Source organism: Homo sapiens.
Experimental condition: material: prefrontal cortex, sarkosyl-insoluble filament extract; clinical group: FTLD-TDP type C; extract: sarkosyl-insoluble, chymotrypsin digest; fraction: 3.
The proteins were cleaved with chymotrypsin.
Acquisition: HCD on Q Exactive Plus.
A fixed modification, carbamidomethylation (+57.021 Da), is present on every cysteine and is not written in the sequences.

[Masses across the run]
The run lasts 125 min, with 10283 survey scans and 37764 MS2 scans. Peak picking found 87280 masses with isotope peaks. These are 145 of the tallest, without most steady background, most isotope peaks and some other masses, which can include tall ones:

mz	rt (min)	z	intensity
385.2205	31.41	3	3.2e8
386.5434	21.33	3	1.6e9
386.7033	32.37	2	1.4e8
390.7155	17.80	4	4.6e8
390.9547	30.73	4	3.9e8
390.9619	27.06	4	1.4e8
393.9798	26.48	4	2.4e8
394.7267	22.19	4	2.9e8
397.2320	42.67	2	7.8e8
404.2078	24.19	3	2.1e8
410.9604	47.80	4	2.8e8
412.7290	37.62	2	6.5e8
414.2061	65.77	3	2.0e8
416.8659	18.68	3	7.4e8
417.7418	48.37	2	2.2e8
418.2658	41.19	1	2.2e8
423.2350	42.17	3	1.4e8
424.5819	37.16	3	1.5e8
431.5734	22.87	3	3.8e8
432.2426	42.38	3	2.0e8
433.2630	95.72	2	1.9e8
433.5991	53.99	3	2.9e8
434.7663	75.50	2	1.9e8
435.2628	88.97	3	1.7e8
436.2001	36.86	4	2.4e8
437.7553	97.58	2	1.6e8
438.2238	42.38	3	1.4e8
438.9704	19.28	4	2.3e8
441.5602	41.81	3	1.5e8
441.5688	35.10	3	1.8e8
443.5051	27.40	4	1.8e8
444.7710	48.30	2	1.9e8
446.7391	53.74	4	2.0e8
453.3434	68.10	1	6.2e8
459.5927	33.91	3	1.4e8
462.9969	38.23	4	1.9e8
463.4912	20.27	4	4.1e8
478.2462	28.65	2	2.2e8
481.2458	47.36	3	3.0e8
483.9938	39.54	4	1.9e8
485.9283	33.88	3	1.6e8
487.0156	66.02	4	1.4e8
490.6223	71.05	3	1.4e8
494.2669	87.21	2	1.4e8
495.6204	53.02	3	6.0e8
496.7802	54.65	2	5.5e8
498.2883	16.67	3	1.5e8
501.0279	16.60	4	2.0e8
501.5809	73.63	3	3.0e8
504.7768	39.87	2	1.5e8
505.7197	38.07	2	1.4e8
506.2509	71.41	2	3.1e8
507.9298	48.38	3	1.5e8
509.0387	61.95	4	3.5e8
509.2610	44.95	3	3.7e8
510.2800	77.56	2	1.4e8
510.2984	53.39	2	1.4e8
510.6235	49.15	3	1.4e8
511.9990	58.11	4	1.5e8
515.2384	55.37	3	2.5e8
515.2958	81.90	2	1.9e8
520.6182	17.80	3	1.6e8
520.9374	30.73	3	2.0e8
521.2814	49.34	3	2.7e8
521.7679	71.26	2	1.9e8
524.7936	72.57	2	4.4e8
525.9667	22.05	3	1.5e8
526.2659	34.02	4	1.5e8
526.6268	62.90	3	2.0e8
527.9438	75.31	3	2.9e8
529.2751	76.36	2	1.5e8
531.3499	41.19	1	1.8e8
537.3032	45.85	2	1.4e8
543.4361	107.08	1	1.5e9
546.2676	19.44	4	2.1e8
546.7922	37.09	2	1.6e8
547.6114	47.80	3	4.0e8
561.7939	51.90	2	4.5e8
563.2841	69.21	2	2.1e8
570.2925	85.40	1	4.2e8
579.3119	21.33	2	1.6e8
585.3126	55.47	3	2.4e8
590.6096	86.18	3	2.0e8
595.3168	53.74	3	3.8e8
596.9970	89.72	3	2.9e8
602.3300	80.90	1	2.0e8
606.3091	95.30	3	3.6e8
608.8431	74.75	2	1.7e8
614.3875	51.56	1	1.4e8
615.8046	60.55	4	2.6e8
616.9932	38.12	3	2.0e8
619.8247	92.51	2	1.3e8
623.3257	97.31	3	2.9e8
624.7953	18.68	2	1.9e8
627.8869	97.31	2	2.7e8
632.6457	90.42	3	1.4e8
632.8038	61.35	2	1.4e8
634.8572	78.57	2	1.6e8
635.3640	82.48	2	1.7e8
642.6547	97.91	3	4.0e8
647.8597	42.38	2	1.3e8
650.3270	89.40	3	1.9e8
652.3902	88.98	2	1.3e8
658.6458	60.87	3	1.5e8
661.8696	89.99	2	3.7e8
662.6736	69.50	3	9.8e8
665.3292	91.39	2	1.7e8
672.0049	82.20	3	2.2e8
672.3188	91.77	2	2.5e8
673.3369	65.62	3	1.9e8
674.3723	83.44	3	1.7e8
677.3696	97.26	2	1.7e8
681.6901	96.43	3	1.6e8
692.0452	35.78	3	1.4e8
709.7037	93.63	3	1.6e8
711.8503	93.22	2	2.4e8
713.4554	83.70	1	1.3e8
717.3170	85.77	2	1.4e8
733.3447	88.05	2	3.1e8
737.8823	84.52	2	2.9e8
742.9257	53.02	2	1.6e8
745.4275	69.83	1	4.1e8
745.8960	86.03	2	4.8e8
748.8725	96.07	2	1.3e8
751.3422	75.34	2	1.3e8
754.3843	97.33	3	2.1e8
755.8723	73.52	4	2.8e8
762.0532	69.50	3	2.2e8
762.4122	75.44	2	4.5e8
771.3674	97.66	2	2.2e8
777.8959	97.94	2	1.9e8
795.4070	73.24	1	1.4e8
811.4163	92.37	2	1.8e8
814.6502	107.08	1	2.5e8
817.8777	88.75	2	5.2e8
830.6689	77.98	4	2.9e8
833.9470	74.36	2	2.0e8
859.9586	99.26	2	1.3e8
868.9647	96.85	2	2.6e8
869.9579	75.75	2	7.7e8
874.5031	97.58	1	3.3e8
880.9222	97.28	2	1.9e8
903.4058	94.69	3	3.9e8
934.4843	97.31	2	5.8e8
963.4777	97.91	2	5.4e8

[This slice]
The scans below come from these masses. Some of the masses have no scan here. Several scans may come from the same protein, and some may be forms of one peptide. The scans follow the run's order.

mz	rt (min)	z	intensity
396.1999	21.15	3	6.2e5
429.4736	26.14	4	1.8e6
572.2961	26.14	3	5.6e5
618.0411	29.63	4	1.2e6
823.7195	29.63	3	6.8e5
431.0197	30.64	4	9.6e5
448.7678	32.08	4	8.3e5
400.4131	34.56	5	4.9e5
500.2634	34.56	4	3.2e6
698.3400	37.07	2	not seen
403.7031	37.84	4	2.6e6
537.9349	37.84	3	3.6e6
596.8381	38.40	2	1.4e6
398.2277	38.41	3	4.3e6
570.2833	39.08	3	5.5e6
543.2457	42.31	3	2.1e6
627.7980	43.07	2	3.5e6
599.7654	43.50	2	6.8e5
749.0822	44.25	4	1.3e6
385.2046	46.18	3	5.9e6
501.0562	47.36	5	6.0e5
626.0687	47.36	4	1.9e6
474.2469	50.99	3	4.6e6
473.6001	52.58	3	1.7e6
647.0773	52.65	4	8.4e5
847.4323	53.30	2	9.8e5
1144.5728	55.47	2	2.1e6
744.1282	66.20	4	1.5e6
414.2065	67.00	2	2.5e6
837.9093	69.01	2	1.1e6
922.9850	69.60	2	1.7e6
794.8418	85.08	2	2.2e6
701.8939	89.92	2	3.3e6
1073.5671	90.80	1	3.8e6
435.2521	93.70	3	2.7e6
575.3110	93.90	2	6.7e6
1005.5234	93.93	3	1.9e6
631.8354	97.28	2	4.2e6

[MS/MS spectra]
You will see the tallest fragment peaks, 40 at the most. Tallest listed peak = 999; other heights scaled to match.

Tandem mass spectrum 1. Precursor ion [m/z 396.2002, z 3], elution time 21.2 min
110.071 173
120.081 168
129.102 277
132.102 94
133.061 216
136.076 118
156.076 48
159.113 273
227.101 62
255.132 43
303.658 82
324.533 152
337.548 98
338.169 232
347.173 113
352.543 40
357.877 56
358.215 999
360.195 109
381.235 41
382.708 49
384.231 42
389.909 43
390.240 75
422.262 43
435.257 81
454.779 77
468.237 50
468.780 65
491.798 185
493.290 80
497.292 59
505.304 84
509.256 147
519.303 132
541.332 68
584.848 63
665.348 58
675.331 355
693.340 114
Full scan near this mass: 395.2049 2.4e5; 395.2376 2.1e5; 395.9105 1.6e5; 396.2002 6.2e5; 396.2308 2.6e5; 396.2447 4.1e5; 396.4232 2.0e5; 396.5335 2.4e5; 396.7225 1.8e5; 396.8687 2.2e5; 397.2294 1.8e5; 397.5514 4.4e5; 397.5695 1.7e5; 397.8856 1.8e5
What each peak is: 110.071 = Imm-H, 120.081 = Imm-F, 133.061 = y1, 360.195 = b7++, 468.237 = b9-H2O++, 493.290 = b5
Sequence: IGKGHPEFSTN
Estimated confidence: likely
From: Ubiquitin carboxyl-terminal hydrolase 5 (USP5, P45974), if the peptide is right

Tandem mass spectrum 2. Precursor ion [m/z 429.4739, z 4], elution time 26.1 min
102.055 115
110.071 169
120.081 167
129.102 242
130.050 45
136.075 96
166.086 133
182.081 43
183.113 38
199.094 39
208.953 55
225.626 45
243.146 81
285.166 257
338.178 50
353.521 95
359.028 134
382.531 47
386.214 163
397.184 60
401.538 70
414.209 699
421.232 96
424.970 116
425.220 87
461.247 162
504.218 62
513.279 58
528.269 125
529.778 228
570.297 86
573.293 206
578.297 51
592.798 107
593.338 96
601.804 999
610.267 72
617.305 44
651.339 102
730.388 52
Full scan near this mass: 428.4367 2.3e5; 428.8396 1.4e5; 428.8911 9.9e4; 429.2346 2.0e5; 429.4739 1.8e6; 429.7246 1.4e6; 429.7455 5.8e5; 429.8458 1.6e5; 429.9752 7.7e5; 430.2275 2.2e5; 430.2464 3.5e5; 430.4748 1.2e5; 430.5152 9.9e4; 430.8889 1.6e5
What each peak is: 102.055 = Imm-E, 110.071 = Imm-H, 120.081 = Imm-F, 166.086 = y1, 199.094 = b3-NH3++, 285.166 = b2, 353.521 = y9+++, 382.531 = y10+++, 386.214 = a3, 397.184 = b3-NH3, 401.538 = y11+++, 414.209 = b3, 424.970 = p-H2O++++, 425.220 = p-NH3++++, 461.247 = y8++, 513.279 = b4, 529.778 = y9++, 570.297 = b5, 573.293 = y10++, 592.798 = y11-H2O++, 593.338 = y5, 601.804 = y11++, 651.339 = y12++
Sequence: RQEVGSHGRDTRGIF
Estimated confidence: near certain
From: Serine--tRNA ligase, cytoplasmic (SARS1, P49591)

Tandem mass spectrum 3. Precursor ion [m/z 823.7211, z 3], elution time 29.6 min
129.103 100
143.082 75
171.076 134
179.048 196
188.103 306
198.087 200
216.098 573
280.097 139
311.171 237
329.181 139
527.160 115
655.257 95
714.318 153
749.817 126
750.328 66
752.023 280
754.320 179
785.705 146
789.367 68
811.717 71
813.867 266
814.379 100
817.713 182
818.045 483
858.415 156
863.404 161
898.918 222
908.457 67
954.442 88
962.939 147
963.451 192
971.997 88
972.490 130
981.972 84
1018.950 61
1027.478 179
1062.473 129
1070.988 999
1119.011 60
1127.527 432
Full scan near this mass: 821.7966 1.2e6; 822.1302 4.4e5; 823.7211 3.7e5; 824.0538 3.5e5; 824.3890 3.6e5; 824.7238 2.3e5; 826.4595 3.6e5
What each peak is: 179.048 = y1, 188.103 = a2, 198.087 = b2-H2O, 216.098 = b2, 280.097 = y2, 311.171 = b3-H2O, 329.181 = b3, 527.160 = y4, 655.257 = y5, 749.817 = y13++, 752.023 = y20+++, 754.320 = y6, 785.705 = y21+++, 813.867 = y14++, 817.713 = p-H2O+++, 818.045 = p-NH3+++, 858.415 = b16++, 863.404 = y15++, 898.918 = y16++, 954.442 = y17-NH3++, 962.939 = y17++, 971.997 = b18++, 972.490 = b18++ M+1, 1018.950 = y18-NH3++, 1027.478 = y18++, 1062.473 = y19-NH3++, 1070.988 = y19++, 1119.011 = y20-NH3++, 1127.527 = y20++
Sequence: NTISEQAVKASRSNNDVKCSTC
Estimated confidence: near certain
From: Disks large-associated protein 1 (DLGAP1, O14490)

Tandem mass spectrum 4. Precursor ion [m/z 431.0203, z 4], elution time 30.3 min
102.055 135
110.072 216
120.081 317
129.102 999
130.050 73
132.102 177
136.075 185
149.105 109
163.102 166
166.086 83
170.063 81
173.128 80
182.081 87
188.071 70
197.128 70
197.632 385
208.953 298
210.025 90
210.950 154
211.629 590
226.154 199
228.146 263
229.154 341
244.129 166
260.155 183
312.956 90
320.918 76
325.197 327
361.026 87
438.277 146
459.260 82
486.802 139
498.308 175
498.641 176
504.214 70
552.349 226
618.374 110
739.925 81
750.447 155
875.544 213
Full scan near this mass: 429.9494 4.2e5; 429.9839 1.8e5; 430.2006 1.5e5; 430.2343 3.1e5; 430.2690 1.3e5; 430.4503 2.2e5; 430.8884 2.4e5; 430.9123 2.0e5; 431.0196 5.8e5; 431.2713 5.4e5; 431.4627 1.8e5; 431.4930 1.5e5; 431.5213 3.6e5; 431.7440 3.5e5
What each peak is: 132.102 = y1, 163.102 = b3++, 211.629 = b4++, 228.146 = b2, 229.154 = y2, 260.155 = b5++, 325.197 = b3, 498.308 = b15+++, 498.641 = y15+++, 552.349 = y11++, 618.374 = b6, 750.447 = y8
Sequence: RAPPPVPKKPAKGPAPL
Estimated confidence: near certain
From: Disks large-associated protein 1 (DLGAP1, O14490)

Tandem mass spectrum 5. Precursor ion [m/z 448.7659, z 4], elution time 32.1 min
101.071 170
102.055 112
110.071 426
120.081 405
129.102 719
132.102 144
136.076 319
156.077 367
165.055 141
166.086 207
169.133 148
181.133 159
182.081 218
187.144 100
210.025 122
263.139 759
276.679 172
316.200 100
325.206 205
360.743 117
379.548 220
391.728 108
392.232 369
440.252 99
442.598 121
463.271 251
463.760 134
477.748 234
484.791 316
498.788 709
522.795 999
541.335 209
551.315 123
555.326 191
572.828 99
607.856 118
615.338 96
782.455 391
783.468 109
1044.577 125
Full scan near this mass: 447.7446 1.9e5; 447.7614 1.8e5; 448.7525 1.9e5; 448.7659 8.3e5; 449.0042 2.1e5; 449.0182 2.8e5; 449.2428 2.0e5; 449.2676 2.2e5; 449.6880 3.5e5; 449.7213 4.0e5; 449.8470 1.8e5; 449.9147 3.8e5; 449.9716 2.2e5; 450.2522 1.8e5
What each peak is: 120.081 = Imm-F, 129.102 = b2++, 166.086 = y1, 263.139 = y2, 276.679 = b5++, 316.200 = b6-H2O++, 325.206 = b6++, 522.795 = y9++, 541.335 = b10-NH3++, 555.326 = y15+++, 1044.577 = y9
Sequence: KKTPPPVPPRTTTKPF
Estimated confidence: very likely
From: Disks large-associated protein 1 (DLGAP1, O14490)

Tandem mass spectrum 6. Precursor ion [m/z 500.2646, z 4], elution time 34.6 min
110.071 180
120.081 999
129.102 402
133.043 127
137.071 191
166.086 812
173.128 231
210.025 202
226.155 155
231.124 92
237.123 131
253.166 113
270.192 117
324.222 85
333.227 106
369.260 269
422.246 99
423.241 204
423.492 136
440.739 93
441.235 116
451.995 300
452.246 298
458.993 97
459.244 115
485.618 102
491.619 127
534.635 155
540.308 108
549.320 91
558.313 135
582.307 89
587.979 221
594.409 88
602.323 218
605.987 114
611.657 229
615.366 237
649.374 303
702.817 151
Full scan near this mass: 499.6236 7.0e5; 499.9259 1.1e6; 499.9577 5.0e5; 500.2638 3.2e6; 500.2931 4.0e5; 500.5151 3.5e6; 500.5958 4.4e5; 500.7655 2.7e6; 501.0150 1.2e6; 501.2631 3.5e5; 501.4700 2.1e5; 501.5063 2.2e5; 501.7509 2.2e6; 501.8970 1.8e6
What each peak is: 110.071 = Imm-H, 120.081 = Imm-F, 133.043 = Imm-C(cam), 166.086 = y1, 226.155 = internal PK, 237.123 = y2, 253.166 = b2-NH3, 270.192 = b2, 324.222 = b6-H2O++, 333.227 = b6++, 369.260 = b3, 491.619 = b13+++, 534.635 = b14+++, 587.979 = b15+++, 594.409 = b5, 611.657 = b16+++, 615.366 = b11++, 702.817 = y12++
Sequence: IRVPKAGDRVHKDECAF
Estimated confidence: near certain
From: Ubiquitin carboxyl-terminal hydrolase 5 (USP5, P45974)

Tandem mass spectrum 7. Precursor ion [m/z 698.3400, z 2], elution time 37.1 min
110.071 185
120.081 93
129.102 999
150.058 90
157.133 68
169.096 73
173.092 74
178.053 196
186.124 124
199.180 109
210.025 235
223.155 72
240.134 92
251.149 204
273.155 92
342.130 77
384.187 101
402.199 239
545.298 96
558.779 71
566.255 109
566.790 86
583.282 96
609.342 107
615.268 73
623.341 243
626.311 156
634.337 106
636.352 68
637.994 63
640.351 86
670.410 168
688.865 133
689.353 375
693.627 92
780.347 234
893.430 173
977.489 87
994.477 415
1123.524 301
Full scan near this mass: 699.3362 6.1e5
What each peak is: 150.058 = y1, 273.155 = b3, 384.187 = b4-H2O, 402.199 = b4, 566.790 = b10++, 626.311 = y11++, 780.347 = y7, 893.430 = y8, 994.477 = y9, 1123.524 = y10
Sequence: SGKETICRVTGGM
Estimated confidence: near certain
From: Small ribosomal subunit protein uS11 (RPS14, P62263)

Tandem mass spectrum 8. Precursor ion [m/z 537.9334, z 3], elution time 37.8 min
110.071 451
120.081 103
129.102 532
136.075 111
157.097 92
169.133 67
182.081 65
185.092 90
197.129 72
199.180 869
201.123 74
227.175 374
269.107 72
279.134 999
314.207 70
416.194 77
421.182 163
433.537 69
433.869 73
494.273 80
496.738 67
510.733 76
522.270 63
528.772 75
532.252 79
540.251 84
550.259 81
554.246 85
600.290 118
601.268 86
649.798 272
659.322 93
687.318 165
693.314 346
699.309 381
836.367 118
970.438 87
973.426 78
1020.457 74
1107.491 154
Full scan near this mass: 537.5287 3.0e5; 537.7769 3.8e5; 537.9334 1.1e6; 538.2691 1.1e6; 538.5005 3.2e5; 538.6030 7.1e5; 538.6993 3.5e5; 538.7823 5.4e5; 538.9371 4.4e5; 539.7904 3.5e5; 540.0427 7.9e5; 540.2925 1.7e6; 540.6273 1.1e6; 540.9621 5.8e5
What each peak is: 110.071 = Imm-H, 136.075 = Imm-Y, 157.097 = internal SP-CO, 169.133 = internal PV-CO, 182.081 = y1, 185.092 = internal SP, 197.129 = internal PV, 199.180 = a2, 201.123 = internal LS, 227.175 = b2, 279.134 = y2, 314.207 = b3, 416.194 = y3, 421.182 = internal HPAD, 433.537 = y11+++, 433.869 = y11+++ M+1, 600.290 = internal PVEHH, 601.268 = y10++, 649.798 = y11++, 693.314 = y12++, 699.309 = y6, 836.367 = y7, 973.426 = y8
Sequence: LLSPVEHHPADHPY
Estimated confidence: near certain
From: Disks large-associated protein 1 (DLGAP1, O14490)

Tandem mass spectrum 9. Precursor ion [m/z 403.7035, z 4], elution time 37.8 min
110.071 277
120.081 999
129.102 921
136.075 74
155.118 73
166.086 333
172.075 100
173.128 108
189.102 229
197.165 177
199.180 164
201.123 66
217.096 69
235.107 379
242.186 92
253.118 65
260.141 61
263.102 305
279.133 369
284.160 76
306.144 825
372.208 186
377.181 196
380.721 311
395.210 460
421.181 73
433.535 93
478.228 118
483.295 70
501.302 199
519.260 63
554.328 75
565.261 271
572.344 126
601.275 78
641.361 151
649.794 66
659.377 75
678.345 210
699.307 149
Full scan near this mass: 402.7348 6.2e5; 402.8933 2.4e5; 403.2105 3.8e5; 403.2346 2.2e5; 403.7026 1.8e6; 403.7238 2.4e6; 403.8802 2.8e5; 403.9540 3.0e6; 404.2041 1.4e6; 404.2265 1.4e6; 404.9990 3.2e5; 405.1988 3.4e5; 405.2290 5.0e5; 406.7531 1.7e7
The same neutral mass as scan 8, at another charge and at about the same time. Recurring here: that scan's y2, y6, y10++, y11++ and y11+++.
What each peak is: 110.071 = Imm-H, 136.075 = Imm-Y, 199.180 = a2, 279.133 = y2, 433.535 = y11+++, 601.275 = y10++, 649.794 = y11++, 699.307 = y6
Sequence: LLSPVEHHPADHPY
Estimated confidence: very likely
From: Disks large-associated protein 1 (DLGAP1, O14490)

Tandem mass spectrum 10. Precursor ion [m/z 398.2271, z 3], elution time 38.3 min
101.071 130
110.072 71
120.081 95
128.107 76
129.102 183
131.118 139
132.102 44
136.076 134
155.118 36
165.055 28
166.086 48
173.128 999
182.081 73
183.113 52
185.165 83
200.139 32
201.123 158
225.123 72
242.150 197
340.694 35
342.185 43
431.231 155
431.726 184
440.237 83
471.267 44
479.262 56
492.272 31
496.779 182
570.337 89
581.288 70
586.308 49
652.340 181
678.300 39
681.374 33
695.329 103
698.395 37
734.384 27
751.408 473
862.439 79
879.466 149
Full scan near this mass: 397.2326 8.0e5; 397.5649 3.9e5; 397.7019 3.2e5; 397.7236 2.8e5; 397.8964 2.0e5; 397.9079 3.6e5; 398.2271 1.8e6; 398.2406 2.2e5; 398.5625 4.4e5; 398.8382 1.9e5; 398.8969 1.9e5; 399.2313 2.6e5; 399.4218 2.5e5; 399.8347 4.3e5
What each peak is: 101.071 = Imm-Q, 136.076 = Imm-Y, 173.128 = a2, 182.081 = y1, 183.113 = b2-H2O, 201.123 = b2, 242.150 = internal IQ, 431.231 = y7-H2O++, 431.726 = y7-NH3++, 440.237 = y7++, 471.267 = internal GREK, 496.779 = y8++, 652.340 = y5, 734.384 = y6-NH3, 751.408 = y6, 862.439 = y7-NH3, 879.466 = y7
Sequence: TVIQVGREKY
Estimated confidence: near certain
From: Rab11 family-interacting protein 5 (RAB11FIP5, Q9BXF6)

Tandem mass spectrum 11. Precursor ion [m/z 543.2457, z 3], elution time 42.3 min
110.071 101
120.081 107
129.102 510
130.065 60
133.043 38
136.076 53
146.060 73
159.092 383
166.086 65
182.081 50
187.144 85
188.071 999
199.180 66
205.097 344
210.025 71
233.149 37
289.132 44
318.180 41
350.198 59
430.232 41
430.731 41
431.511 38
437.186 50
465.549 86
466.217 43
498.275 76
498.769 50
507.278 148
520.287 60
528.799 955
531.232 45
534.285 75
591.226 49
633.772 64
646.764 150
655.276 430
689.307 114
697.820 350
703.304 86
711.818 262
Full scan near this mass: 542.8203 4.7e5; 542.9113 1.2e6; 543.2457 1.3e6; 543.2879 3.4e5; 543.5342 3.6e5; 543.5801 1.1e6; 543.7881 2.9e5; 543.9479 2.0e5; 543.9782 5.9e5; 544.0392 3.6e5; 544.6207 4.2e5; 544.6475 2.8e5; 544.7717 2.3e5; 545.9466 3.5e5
What each peak is: 133.043 = Imm-C(cam), 159.092 = Imm-W, 205.097 = y1, 289.132 = b2, 318.180 = y2, 531.232 = internal MREN, 646.764 = b10-NH3++, 655.276 = b10++, 703.304 = b11-NH3++, 711.818 = b11++
Sequence: KCSKCDMRENLW isolated at M+1
Estimated confidence: very likely
From: Ubiquitin carboxyl-terminal hydrolase 5 (USP5, P45974)

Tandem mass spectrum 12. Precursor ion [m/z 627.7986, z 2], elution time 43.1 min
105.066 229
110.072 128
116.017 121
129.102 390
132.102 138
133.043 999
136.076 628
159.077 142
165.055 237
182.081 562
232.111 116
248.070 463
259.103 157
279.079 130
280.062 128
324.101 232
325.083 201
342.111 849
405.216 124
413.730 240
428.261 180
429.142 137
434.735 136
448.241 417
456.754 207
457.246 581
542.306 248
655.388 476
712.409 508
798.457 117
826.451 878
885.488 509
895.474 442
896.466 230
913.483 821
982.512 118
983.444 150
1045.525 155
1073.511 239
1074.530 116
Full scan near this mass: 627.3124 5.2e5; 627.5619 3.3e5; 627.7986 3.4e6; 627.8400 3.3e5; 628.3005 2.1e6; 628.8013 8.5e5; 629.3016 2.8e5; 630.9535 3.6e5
What each peak is: 133.043 = Imm-C(cam), 136.076 = Imm-Y, 159.077 = b2, 182.081 = y1, 248.070 = internal SC, 259.103 = internal GNS, 324.101 = y2-H2O, 342.111 = y2, 405.216 = b8-NH3++, 413.730 = b8++, 428.261 = b4, 429.142 = y3, 448.241 = b9-H2O++, 457.246 = b9++, 542.306 = b5, 655.388 = b6, 712.409 = b7, 798.457 = a8, 826.451 = b8, 885.488 = a9, 895.474 = b9-H2O, 896.466 = b9-NH3, 913.483 = b9, 983.444 = y8, 1045.525 = a10, 1073.511 = b10
Sequence: TGIRNLGNSCY
Estimated confidence: near certain
From: Ubiquitin carboxyl-terminal hydrolase 5 (USP5, P45974)

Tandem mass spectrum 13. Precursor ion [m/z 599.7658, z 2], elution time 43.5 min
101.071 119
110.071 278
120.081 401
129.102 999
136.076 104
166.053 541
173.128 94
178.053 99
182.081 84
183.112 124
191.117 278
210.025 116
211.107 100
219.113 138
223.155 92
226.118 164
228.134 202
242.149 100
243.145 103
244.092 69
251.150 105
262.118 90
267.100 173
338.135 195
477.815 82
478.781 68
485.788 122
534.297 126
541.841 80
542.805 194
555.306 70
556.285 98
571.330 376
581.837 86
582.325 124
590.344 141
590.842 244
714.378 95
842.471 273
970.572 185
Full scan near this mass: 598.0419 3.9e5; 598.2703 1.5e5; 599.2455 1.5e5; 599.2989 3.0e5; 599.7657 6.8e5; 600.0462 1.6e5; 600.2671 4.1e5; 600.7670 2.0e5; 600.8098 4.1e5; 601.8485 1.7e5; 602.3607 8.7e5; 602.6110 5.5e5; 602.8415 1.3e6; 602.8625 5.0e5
What each peak is: 110.071 = Imm-H, 120.081 = Imm-F, 166.053 = y1, 191.117 = a2, 219.113 = b2, 267.100 = y2, 556.285 = b5
Sequence: AFISHMGTSTM[+15.9949]
Estimated confidence: likely
From: Ubiquitin carboxyl-terminal hydrolase 5 (USP5, P45974) (or a close relative), if the peptide is right

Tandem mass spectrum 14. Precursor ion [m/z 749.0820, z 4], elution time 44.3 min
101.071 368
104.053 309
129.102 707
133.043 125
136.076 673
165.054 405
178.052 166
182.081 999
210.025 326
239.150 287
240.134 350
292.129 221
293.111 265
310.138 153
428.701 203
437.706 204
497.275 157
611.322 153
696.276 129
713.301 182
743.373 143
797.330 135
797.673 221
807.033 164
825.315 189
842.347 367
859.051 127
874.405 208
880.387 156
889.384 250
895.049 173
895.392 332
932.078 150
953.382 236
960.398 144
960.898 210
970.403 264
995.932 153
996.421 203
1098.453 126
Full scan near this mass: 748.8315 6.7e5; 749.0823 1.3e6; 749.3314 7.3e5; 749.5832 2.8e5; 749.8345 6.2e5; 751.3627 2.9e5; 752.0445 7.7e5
What each peak is: 101.071 = a1, 104.053 = Imm-M, 133.043 = Imm-C(cam), 136.076 = Imm-Y, 182.081 = y1, 239.150 = b2-H2O, 240.134 = b2-NH3, 292.129 = y2-H2O, 293.111 = y2-NH3, 310.138 = y2, 428.701 = b8-H2O++, 437.706 = b8++, 497.275 = b5-NH3, 611.322 = b6-NH3, 696.276 = y5-NH3, 713.301 = y5, 825.315 = y6-NH3, 842.347 = y6, 874.405 = b8, 895.049 = b23+++, 895.392 = b23+++ M+1, 953.382 = y7-NH3, 960.398 = y15++, 960.898 = y15++ M+1, 970.403 = y7, 995.932 = y16++, 1098.453 = y8
Sequence: QKASVNMDQAMVKSESCQQERSCQY isolated at M+1
Estimated confidence: very likely
From: Disks large-associated protein 1 (DLGAP1, O14490)

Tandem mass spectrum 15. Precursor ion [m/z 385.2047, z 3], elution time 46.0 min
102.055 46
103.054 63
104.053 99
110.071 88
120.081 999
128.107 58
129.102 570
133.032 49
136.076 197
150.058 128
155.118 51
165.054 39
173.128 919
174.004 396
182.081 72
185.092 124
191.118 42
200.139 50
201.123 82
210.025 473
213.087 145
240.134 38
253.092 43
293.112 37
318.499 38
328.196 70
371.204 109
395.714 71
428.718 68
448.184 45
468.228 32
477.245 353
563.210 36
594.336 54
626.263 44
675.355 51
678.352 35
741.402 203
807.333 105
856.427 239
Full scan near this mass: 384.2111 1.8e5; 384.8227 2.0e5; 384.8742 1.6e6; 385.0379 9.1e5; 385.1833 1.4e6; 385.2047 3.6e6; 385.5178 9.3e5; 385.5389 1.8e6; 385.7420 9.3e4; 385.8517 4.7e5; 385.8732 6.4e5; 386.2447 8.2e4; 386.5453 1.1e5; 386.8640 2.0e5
What each peak is: 120.081 = Imm-F, 136.076 = Imm-Y, 173.128 = a2, 182.081 = y1, 185.092 = internal PD-CO, 201.123 = b2, 213.087 = internal PD, 318.499 = y7+++, 371.204 = y5++, 428.718 = y6++, 477.245 = y7++, 594.336 = y4, 741.402 = y5, 856.427 = y6
Sequence: SIPDFQRKY
Estimated confidence: near certain
From: Ubiquitin carboxyl-terminal hydrolase 5 (USP5, P45974)

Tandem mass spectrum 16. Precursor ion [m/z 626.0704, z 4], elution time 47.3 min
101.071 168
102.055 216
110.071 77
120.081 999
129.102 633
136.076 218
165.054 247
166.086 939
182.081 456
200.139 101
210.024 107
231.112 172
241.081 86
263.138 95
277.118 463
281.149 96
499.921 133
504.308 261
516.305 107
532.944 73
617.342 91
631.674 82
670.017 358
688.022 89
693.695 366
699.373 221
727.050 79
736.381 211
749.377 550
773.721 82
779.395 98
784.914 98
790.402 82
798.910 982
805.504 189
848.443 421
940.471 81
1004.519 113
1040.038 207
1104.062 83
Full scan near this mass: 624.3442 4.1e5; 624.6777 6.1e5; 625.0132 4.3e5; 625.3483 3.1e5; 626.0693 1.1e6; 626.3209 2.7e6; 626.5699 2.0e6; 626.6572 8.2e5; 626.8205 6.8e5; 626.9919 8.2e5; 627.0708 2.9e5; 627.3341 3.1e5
What each peak is: 101.071 = Imm-Q, 102.055 = Imm-E, 110.071 = Imm-H, 120.081 = Imm-F, 166.086 = y1, 200.139 = b2, 277.118 = y2-H2O, 516.305 = b10++, 631.674 = b17+++, 670.017 = b18+++, 693.695 = b19+++, 736.381 = b20+++, 779.395 = b21+++, 805.504 = b8, 1004.519 = b18++, 1040.038 = b19++, 1104.062 = b20++
Sequence: KALIGKGHPEFSTNRQQDAQEF
Estimated confidence: very likely
From: Ubiquitin carboxyl-terminal hydrolase 5 (USP5, P45974)

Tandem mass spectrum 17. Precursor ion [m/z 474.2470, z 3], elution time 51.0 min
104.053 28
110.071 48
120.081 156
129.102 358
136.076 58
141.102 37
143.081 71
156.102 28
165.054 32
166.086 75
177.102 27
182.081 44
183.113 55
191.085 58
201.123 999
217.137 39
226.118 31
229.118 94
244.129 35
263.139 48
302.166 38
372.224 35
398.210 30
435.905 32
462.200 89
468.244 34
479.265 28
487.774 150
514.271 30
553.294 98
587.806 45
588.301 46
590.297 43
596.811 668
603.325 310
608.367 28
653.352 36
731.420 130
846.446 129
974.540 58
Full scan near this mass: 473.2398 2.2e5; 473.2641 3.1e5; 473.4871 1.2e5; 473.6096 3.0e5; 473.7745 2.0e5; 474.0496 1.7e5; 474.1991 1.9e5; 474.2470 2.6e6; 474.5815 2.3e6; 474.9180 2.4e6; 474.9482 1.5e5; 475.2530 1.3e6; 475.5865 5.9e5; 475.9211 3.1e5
What each peak is: 104.053 = Imm-M, 120.081 = Imm-F, 166.086 = y1, 201.123 = a2, 229.118 = b2, 244.129 = internal KD, 263.139 = y2, 302.166 = y5++, 372.224 = internal KDK, 398.210 = y10+++, 435.905 = y11+++, 462.200 = internal SMKD, 468.244 = p-H2O+++, 479.265 = y8-NH3++, 487.774 = y8++, 553.294 = y9++, 587.806 = y10-H2O++, 588.301 = y10-NH3++, 596.811 = y10++, 603.325 = y5, 653.352 = y11++, 731.420 = y6, 846.446 = y7, 974.540 = y8
Sequence: DLSMKDKPRSPF
Estimated confidence: near certain
From: Rab11 family-interacting protein 5 (RAB11FIP5, Q9BXF6)

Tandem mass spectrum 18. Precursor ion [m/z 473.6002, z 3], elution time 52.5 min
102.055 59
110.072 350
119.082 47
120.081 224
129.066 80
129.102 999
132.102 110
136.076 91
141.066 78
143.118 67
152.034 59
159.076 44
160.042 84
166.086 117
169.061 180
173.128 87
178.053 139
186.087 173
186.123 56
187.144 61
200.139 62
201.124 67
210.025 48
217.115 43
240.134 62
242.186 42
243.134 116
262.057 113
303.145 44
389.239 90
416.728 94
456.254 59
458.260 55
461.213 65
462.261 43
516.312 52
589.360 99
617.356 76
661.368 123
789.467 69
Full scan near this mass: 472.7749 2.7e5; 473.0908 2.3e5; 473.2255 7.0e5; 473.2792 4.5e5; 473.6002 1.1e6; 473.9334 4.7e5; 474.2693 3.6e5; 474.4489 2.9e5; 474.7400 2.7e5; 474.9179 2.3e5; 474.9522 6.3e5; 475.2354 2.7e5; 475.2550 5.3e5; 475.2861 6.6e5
What each peak is: 102.055 = Imm-E, 132.102 = y1, 169.061 = b2-NH3, 186.087 = b2, 243.134 = y2-H2O, 389.239 = y3, 458.260 = internal SLKE, 516.312 = y10++, 589.360 = y5, 617.356 = y12++, 789.467 = y7
Sequence: GQTTGKGSISLKEL
Estimated confidence: very likely
From: Small COPII coat GTPase SAR1B (SAR1B, Q9Y6B6)

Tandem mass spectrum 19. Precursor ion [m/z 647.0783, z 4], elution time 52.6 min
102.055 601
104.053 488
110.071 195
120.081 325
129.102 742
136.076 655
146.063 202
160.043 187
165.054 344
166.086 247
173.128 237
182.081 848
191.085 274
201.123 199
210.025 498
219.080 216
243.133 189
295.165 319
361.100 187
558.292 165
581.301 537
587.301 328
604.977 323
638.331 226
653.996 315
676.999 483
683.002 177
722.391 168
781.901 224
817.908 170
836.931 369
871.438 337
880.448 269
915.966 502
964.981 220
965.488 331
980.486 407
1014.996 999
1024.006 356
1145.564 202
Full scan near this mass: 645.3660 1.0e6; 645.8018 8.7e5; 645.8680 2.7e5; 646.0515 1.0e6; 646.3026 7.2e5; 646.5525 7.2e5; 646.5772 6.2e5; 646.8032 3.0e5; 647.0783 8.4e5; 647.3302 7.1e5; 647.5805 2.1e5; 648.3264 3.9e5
What each peak is: 102.055 = Imm-E, 104.053 = Imm-M, 136.076 = Imm-Y, 173.128 = internal SI-CO, 182.081 = y1, 201.123 = internal SI, 243.133 = internal IE, 295.165 = y2, 558.292 = b16+++, 587.301 = b17+++, 653.996 = b19+++, 683.002 = b20+++, 836.931 = b16++, 871.438 = b17-H2O++, 880.448 = b17++, 915.966 = b18++, 980.486 = b19++, 1014.996 = b20-H2O++, 1024.006 = b20++
Sequence: MAAKRAASVRQNSATESAESIEIY isolated at M+2
Estimated confidence: very likely
From: Disks large-associated protein 1 (DLGAP1, O14490)

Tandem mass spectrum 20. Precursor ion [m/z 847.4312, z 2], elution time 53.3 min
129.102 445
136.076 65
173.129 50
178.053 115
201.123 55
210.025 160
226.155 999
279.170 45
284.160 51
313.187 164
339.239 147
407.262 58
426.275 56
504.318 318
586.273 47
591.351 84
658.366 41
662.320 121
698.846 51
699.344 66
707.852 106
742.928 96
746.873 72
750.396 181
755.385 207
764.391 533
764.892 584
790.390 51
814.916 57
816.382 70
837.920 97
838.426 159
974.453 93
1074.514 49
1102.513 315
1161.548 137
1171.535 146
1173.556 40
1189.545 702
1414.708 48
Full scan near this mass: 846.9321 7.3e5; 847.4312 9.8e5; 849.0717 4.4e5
What each peak is: 173.129 = a2, 201.123 = b2, 226.155 = internal PK, 279.170 = y2, 284.160 = b3-H2O, 313.187 = internal SPK, 339.239 = internal PKL, 407.262 = y3, 504.318 = y4, 586.273 = b12-H2O++, 591.351 = y5, 698.846 = b14-H2O++, 699.344 = b14-H2O++ M+1, 707.852 = b14++, 746.873 = y14++, 755.385 = b15-H2O++, 764.391 = b15++, 764.892 = b15++ M+1, 790.390 = y15++, 816.382 = b8, 837.920 = p-H2O++, 838.426 = p-NH3++, 974.453 = b10, 1074.514 = a11, 1102.513 = b11, 1161.548 = a12, 1171.535 = b12-H2O, 1189.545 = b12
Sequence: LSTEGGRDSAQSPKLF isolated at M+1
Estimated confidence: near certain
From: Rab11 family-interacting protein 5 (RAB11FIP5, Q9BXF6)

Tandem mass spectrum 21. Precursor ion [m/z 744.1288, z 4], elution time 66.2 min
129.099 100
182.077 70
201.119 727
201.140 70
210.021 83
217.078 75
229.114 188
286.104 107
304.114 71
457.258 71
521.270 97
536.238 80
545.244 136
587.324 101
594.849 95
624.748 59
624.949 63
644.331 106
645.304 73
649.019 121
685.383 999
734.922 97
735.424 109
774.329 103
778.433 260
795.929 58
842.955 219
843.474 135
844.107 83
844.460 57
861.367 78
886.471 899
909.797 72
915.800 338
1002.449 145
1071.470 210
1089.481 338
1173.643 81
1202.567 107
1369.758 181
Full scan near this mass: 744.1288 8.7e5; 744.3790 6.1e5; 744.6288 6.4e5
What each peak is: 286.104 = internal SES-H2O, 304.114 = internal SES, 457.258 = y13+++, 521.270 = y5, 536.238 = b11-H2O++, 545.244 = b11++, 587.324 = y11++, 645.304 = b13++, 685.383 = y13++, 734.922 = y14++, 735.424 = y14++ M+1, 778.433 = y15++, 842.955 = y16++, 886.471 = y17++, 915.800 = y27+++, 1002.449 = b10, 1071.470 = b11-H2O, 1089.481 = b11, 1173.643 = y11, 1202.567 = b12, 1369.758 = y13
Sequence: DISEGRSAADSISESVPVGPKVRDGPGKY
Estimated confidence: very likely
From: Ubiquitin carboxyl-terminal hydrolase 5 (USP5, P45974)

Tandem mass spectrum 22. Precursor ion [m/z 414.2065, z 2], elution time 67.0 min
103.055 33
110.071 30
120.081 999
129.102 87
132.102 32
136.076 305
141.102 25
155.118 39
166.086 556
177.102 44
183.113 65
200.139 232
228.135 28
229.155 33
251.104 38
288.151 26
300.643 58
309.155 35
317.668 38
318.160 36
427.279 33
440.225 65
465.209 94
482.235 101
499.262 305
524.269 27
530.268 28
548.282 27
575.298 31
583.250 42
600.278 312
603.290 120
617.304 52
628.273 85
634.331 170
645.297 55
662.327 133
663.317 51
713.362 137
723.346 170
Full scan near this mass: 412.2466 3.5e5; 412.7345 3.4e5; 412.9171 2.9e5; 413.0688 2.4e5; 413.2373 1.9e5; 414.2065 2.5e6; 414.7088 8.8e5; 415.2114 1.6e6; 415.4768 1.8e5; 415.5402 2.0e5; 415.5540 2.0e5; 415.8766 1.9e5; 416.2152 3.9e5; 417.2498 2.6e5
What each peak is: 110.071 = Imm-H, 120.081 = Imm-F, 166.086 = y1, 200.139 = a2, 228.135 = b2, 300.643 = y5++, 600.278 = y5, 634.331 = a6, 645.297 = b6-NH3, 662.327 = b6, 713.362 = y6
Sequence: NIPHEAF
Estimated confidence: toss-up

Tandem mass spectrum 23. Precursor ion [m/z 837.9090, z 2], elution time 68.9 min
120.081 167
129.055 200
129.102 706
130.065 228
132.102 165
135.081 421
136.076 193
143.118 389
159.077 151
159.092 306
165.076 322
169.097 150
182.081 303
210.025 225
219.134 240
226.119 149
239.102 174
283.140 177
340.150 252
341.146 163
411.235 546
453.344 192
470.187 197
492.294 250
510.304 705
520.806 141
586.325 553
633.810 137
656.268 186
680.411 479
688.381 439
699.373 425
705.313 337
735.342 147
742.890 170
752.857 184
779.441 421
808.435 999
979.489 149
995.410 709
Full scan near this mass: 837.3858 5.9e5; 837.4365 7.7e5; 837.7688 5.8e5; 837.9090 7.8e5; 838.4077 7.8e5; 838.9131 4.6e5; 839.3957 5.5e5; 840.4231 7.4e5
What each peak is: 136.076 = Imm-Y, 143.118 = a2, 159.092 = Imm-W, 182.081 = y1, 239.102 = y2, 283.140 = internal PAN, 340.150 = y3, 341.146 = internal PQD, 411.235 = internal PANK, 470.187 = internal PQDE, 510.304 = internal PANKV, 656.268 = internal PQDEW, 680.411 = b7, 752.857 = y13++, 995.410 = y8
Sequence: GIPANKVPQDEWTGY
Estimated confidence: very likely
From: a variant or close relative of Disks large-associated protein 1 (DLGAP1, O14490)

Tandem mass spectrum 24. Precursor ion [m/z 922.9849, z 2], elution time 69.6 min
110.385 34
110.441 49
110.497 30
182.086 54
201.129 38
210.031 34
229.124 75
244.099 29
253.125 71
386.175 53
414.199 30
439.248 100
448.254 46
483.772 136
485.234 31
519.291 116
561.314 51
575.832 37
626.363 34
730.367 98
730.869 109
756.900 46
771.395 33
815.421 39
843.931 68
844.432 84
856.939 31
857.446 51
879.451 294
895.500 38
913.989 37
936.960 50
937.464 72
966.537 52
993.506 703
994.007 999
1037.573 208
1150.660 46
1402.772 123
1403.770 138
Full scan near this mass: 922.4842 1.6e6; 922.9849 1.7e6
What each peak is: 253.125 = b3-H2O, 386.175 = b4, 485.234 = b5, 856.939 = b16++, 857.446 = b16++ M+1, 913.989 = p-NH3++
Sequence: AAQDVAQRCKELGITAL isolated at M+1
Estimated confidence: long shot
Other candidates: AAQDVAQ[+0.9840]RCKELGITAL (long shot)
The extra dalton could be deamidation or an isotope peak.
From: Small ribosomal subunit protein uS11 (RPS14, P62263), if the peptide is right

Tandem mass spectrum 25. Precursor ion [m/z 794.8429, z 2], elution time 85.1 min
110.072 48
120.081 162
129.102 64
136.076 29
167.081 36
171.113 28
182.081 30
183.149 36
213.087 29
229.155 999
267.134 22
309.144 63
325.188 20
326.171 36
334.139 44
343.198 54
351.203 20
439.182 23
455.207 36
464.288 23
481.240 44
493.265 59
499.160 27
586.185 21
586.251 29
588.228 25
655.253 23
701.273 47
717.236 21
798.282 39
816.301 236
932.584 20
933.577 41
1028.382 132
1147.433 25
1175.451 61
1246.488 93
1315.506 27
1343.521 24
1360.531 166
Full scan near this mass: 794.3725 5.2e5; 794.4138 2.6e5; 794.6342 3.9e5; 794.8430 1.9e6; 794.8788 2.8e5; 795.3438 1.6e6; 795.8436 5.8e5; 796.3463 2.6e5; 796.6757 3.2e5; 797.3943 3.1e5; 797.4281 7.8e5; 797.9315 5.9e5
What each peak is: 110.072 = Imm-H, 120.081 = Imm-F, 213.087 = internal DP, 229.155 = y2, 325.188 = y3-H2O, 326.171 = y3-NH3, 334.139 = internal DFA, 343.198 = y3, 455.207 = b4, 499.160 = internal HMDD, 586.251 = b5, 588.228 = b10++, 701.273 = b6, 816.301 = b7, 1028.382 = b9, 1175.451 = b10, 1246.488 = b11, 1360.531 = b12
Sequence: VMSHMDDPDFANPL
Estimated confidence: near certain
From: Ubiquitin carboxyl-terminal hydrolase 5 (USP5, P45974)

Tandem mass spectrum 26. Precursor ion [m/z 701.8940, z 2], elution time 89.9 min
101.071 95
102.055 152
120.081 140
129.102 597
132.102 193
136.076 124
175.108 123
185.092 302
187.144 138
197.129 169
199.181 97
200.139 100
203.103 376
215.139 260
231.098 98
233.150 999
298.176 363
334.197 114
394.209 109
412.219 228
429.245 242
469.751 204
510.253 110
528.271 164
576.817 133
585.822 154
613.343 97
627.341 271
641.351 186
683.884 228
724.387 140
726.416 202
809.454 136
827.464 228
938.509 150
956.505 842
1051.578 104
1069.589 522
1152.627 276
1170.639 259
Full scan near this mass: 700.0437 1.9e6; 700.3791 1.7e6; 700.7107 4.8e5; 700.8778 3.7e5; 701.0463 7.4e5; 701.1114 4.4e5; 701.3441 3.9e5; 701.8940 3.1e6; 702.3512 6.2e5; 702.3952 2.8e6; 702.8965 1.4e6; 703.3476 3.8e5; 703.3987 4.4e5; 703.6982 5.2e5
What each peak is: 101.071 = Imm-Q, 102.055 = Imm-E, 132.102 = y1, 175.108 = internal TT-CO, 185.092 = internal PS, 200.139 = b2, 203.103 = internal TT, 215.139 = y2-H2O, 231.098 = internal TE, 233.150 = y2, 298.176 = internal PSL, 334.197 = y3, 412.219 = b4-NH3, 429.245 = b4, 469.751 = b9-H2O++, 576.817 = b11-H2O++, 585.822 = b11++, 627.341 = b12-H2O++, 641.351 = internal PSLTEL, 726.416 = b7, 809.454 = b8-H2O, 827.464 = b8, 956.505 = b9, 1051.578 = b10-H2O, 1069.589 = b10, 1152.627 = b11-H2O, 1170.639 = b11
Sequence: KATQPSLTELTTL
Estimated confidence: near certain
From: Disks large-associated protein 1 (DLGAP1, O14490)

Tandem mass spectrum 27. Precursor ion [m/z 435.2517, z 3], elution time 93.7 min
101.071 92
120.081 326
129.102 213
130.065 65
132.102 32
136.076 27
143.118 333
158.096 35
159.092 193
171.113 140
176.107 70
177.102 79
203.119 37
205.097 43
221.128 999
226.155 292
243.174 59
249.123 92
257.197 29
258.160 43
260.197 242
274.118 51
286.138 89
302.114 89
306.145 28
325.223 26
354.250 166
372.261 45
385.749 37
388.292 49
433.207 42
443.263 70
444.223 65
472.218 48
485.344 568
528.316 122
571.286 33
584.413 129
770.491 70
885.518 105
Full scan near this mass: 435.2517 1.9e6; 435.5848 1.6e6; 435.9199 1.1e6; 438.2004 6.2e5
What each peak is: 120.081 = Imm-F, 132.102 = y1, 143.118 = internal GL-CO, 159.092 = Imm-W, 171.113 = internal GL, 177.102 = internal FG-CO, 205.097 = internal FG, 221.128 = a2, 226.155 = internal PK, 243.174 = y4++, 249.123 = b2, 257.197 = internal KK, 260.197 = y2, 274.118 = internal DW-CO, 286.138 = internal GLD, 302.114 = internal DW, 306.145 = b3, 325.223 = internal VPK, 354.250 = internal PKK, 385.749 = y6++, 388.292 = y3, 433.207 = internal FGLD, 443.263 = y7++, 472.218 = internal GLDW, 485.344 = y4, 528.316 = y9++, 584.413 = y5, 770.491 = y6, 885.518 = y7
Sequence: TFGLDWVPKKL
Estimated confidence: near certain
From: Ubiquitin carboxyl-terminal hydrolase 5 (USP5, P45974)

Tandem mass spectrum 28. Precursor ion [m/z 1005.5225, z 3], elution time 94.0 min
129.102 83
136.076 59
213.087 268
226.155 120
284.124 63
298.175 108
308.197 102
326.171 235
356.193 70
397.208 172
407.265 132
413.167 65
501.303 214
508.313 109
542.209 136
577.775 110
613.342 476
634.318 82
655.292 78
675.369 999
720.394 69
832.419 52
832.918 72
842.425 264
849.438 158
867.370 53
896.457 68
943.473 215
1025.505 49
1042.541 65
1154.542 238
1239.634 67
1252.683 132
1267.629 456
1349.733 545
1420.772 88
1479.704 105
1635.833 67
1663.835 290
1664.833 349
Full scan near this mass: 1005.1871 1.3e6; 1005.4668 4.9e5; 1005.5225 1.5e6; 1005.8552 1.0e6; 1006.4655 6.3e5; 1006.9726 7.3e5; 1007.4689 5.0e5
What each peak is: 213.087 = internal PD, 226.155 = internal PK, 284.124 = internal PGE, 298.175 = internal VTP, 308.197 = internal PPL, 326.171 = internal LPD, 397.208 = internal PDIA, 407.265 = internal PPLV, 413.167 = internal PGEE, 501.303 = y5, 508.313 = internal PPLVT, 542.209 = internal PGEEE, 577.775 = b11++, 613.342 = b6, 634.318 = b12++, 655.292 = internal PGEEEL, 675.369 = y13++, 832.419 = b16++, 832.918 = b16++ M+1, 842.425 = y8, 896.457 = b9, 943.473 = y9, 1025.505 = b10, 1042.541 = y10, 1154.542 = b11, 1239.634 = a12, 1252.683 = y12, 1267.629 = b12, 1349.733 = y13, 1420.772 = y14, 1479.704 = b14, 1635.833 = a16, 1663.835 = b16, 1664.833 = b16 M+1
Sequence: RGTGLQPGEEELPDIAPPLVTPDEPKGSL isolated at M+2
Estimated confidence: very likely
From: Ubiquitin carboxyl-terminal hydrolase 5 (USP5, P45974)

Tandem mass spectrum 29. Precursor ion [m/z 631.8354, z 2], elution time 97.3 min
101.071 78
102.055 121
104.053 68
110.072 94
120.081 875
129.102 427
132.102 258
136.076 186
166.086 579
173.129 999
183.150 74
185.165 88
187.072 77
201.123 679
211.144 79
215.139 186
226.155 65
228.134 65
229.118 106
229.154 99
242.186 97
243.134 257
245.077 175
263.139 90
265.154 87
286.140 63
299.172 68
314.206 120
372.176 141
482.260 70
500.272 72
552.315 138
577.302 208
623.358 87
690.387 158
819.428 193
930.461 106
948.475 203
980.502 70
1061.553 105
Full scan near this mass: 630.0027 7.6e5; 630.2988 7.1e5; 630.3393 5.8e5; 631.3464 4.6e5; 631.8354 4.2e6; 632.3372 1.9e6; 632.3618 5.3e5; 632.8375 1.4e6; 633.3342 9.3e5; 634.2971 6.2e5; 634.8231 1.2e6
What each peak is: 101.071 = Imm-Q, 102.055 = Imm-E, 120.081 = Imm-F, 166.086 = y1, 265.154 = y2, 299.172 = b3, 552.315 = b6-H2O, 623.358 = b7-H2O, 980.502 = b10-H2O
Sequence: LGQATVALDEVF
Estimated confidence: very likely
From: Rab11 family-interacting protein 5 (RAB11FIP5, Q9BXF6)

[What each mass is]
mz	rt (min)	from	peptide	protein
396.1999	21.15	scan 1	IGKGHPEFSTN (uncertain)	USP5, if the peptide is right
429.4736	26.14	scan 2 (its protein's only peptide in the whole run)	RQEVGSHGRDTRGIF	SARS1 (rests on one peptide)
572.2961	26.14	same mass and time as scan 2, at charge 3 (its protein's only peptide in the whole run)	RQEVGSHGRDTRGIF	SARS1 (rests on one peptide)
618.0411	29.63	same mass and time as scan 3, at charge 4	NTISEQAVKASRSNNDVKCSTC	DLGAP1
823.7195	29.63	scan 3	NTISEQAVKASRSNNDVKCSTC	DLGAP1
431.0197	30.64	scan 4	RAPPPVPKKPAKGPAPL	DLGAP1
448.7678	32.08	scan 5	KKTPPPVPPRTTTKPF	DLGAP1
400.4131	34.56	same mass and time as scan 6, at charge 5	IRVPKAGDRVHKDECAF	USP5
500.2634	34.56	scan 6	IRVPKAGDRVHKDECAF	USP5
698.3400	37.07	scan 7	SGKETICRVTGGM	RPS14
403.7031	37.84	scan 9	LLSPVEHHPADHPY	DLGAP1
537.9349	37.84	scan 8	LLSPVEHHPADHPY	DLGAP1
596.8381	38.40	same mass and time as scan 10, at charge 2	TVIQVGREKY	RAB11FIP5
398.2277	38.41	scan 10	TVIQVGREKY	RAB11FIP5
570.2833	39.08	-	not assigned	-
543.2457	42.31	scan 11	KCSKCDMRENLW isolated at M+1	USP5
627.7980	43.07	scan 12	TGIRNLGNSCY	USP5
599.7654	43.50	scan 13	AFISHMGTSTM[+15.9949] (uncertain)	USP5 (or a close relative), if the peptide is right
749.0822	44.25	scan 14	QKASVNMDQAMVKSESCQQERSCQY isolated at M+1	DLGAP1
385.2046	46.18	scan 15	SIPDFQRKY	USP5
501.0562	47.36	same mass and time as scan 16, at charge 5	KALIGKGHPEFSTNRQQDAQEF	USP5
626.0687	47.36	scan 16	KALIGKGHPEFSTNRQQDAQEF	USP5
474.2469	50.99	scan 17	DLSMKDKPRSPF	RAB11FIP5
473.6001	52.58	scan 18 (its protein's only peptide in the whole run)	GQTTGKGSISLKEL	SAR1B (rests on one peptide)
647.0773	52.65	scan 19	MAAKRAASVRQNSATESAESIEIY isolated at M+2	DLGAP1
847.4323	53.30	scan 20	LSTEGGRDSAQSPKLF isolated at M+1	RAB11FIP5
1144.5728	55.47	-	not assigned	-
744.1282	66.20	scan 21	DISEGRSAADSISESVPVGPKVRDGPGKY	USP5
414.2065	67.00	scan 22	NIPHEAF (uncertain)	-
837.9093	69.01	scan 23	GIPANKVPQDEWTGY	a variant or close relative of DLGAP1
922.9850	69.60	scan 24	AAQDVAQRCKELGITAL isolated at M+1 (only a guess)	RPS14, if the peptide is right
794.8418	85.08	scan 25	VMSHMDDPDFANPL	USP5
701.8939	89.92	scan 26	KATQPSLTELTTL	DLGAP1
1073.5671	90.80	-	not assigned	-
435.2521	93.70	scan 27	TFGLDWVPKKL	USP5
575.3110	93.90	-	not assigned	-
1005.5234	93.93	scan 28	RGTGLQPGEEELPDIAPPLVTPDEPKGSL isolated at M+2	USP5
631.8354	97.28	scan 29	LGQATVALDEVF	RAB11FIP5

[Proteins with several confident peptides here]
- Scans 3, 4, 5, 8, 9, 14, 19, 23 and 26: 8 peptides of Disks large-associated protein 1 (DLGAP1, O14490) or of its close relatives.
- Scans 6, 11, 12, 15, 16, 21, 25, 27 and 28: 9 peptides of Ubiquitin carboxyl-terminal hydrolase 5 (USP5, P45974). These scans cover residues 16-32, 198-209, 326-336, 346-354, 418-439, 577-587, 603-631, 692-705 and 773-801 of its 858 residues. Scans 1 and 13 may belong here too.
- Scans 10, 17, 20 and 29: 4 peptides of Rab11 family-interacting protein 5 (RAB11FIP5, Q9BXF6). These scans cover residues 46-55, 124-135, 179-190 and 285-300 of its 653 residues.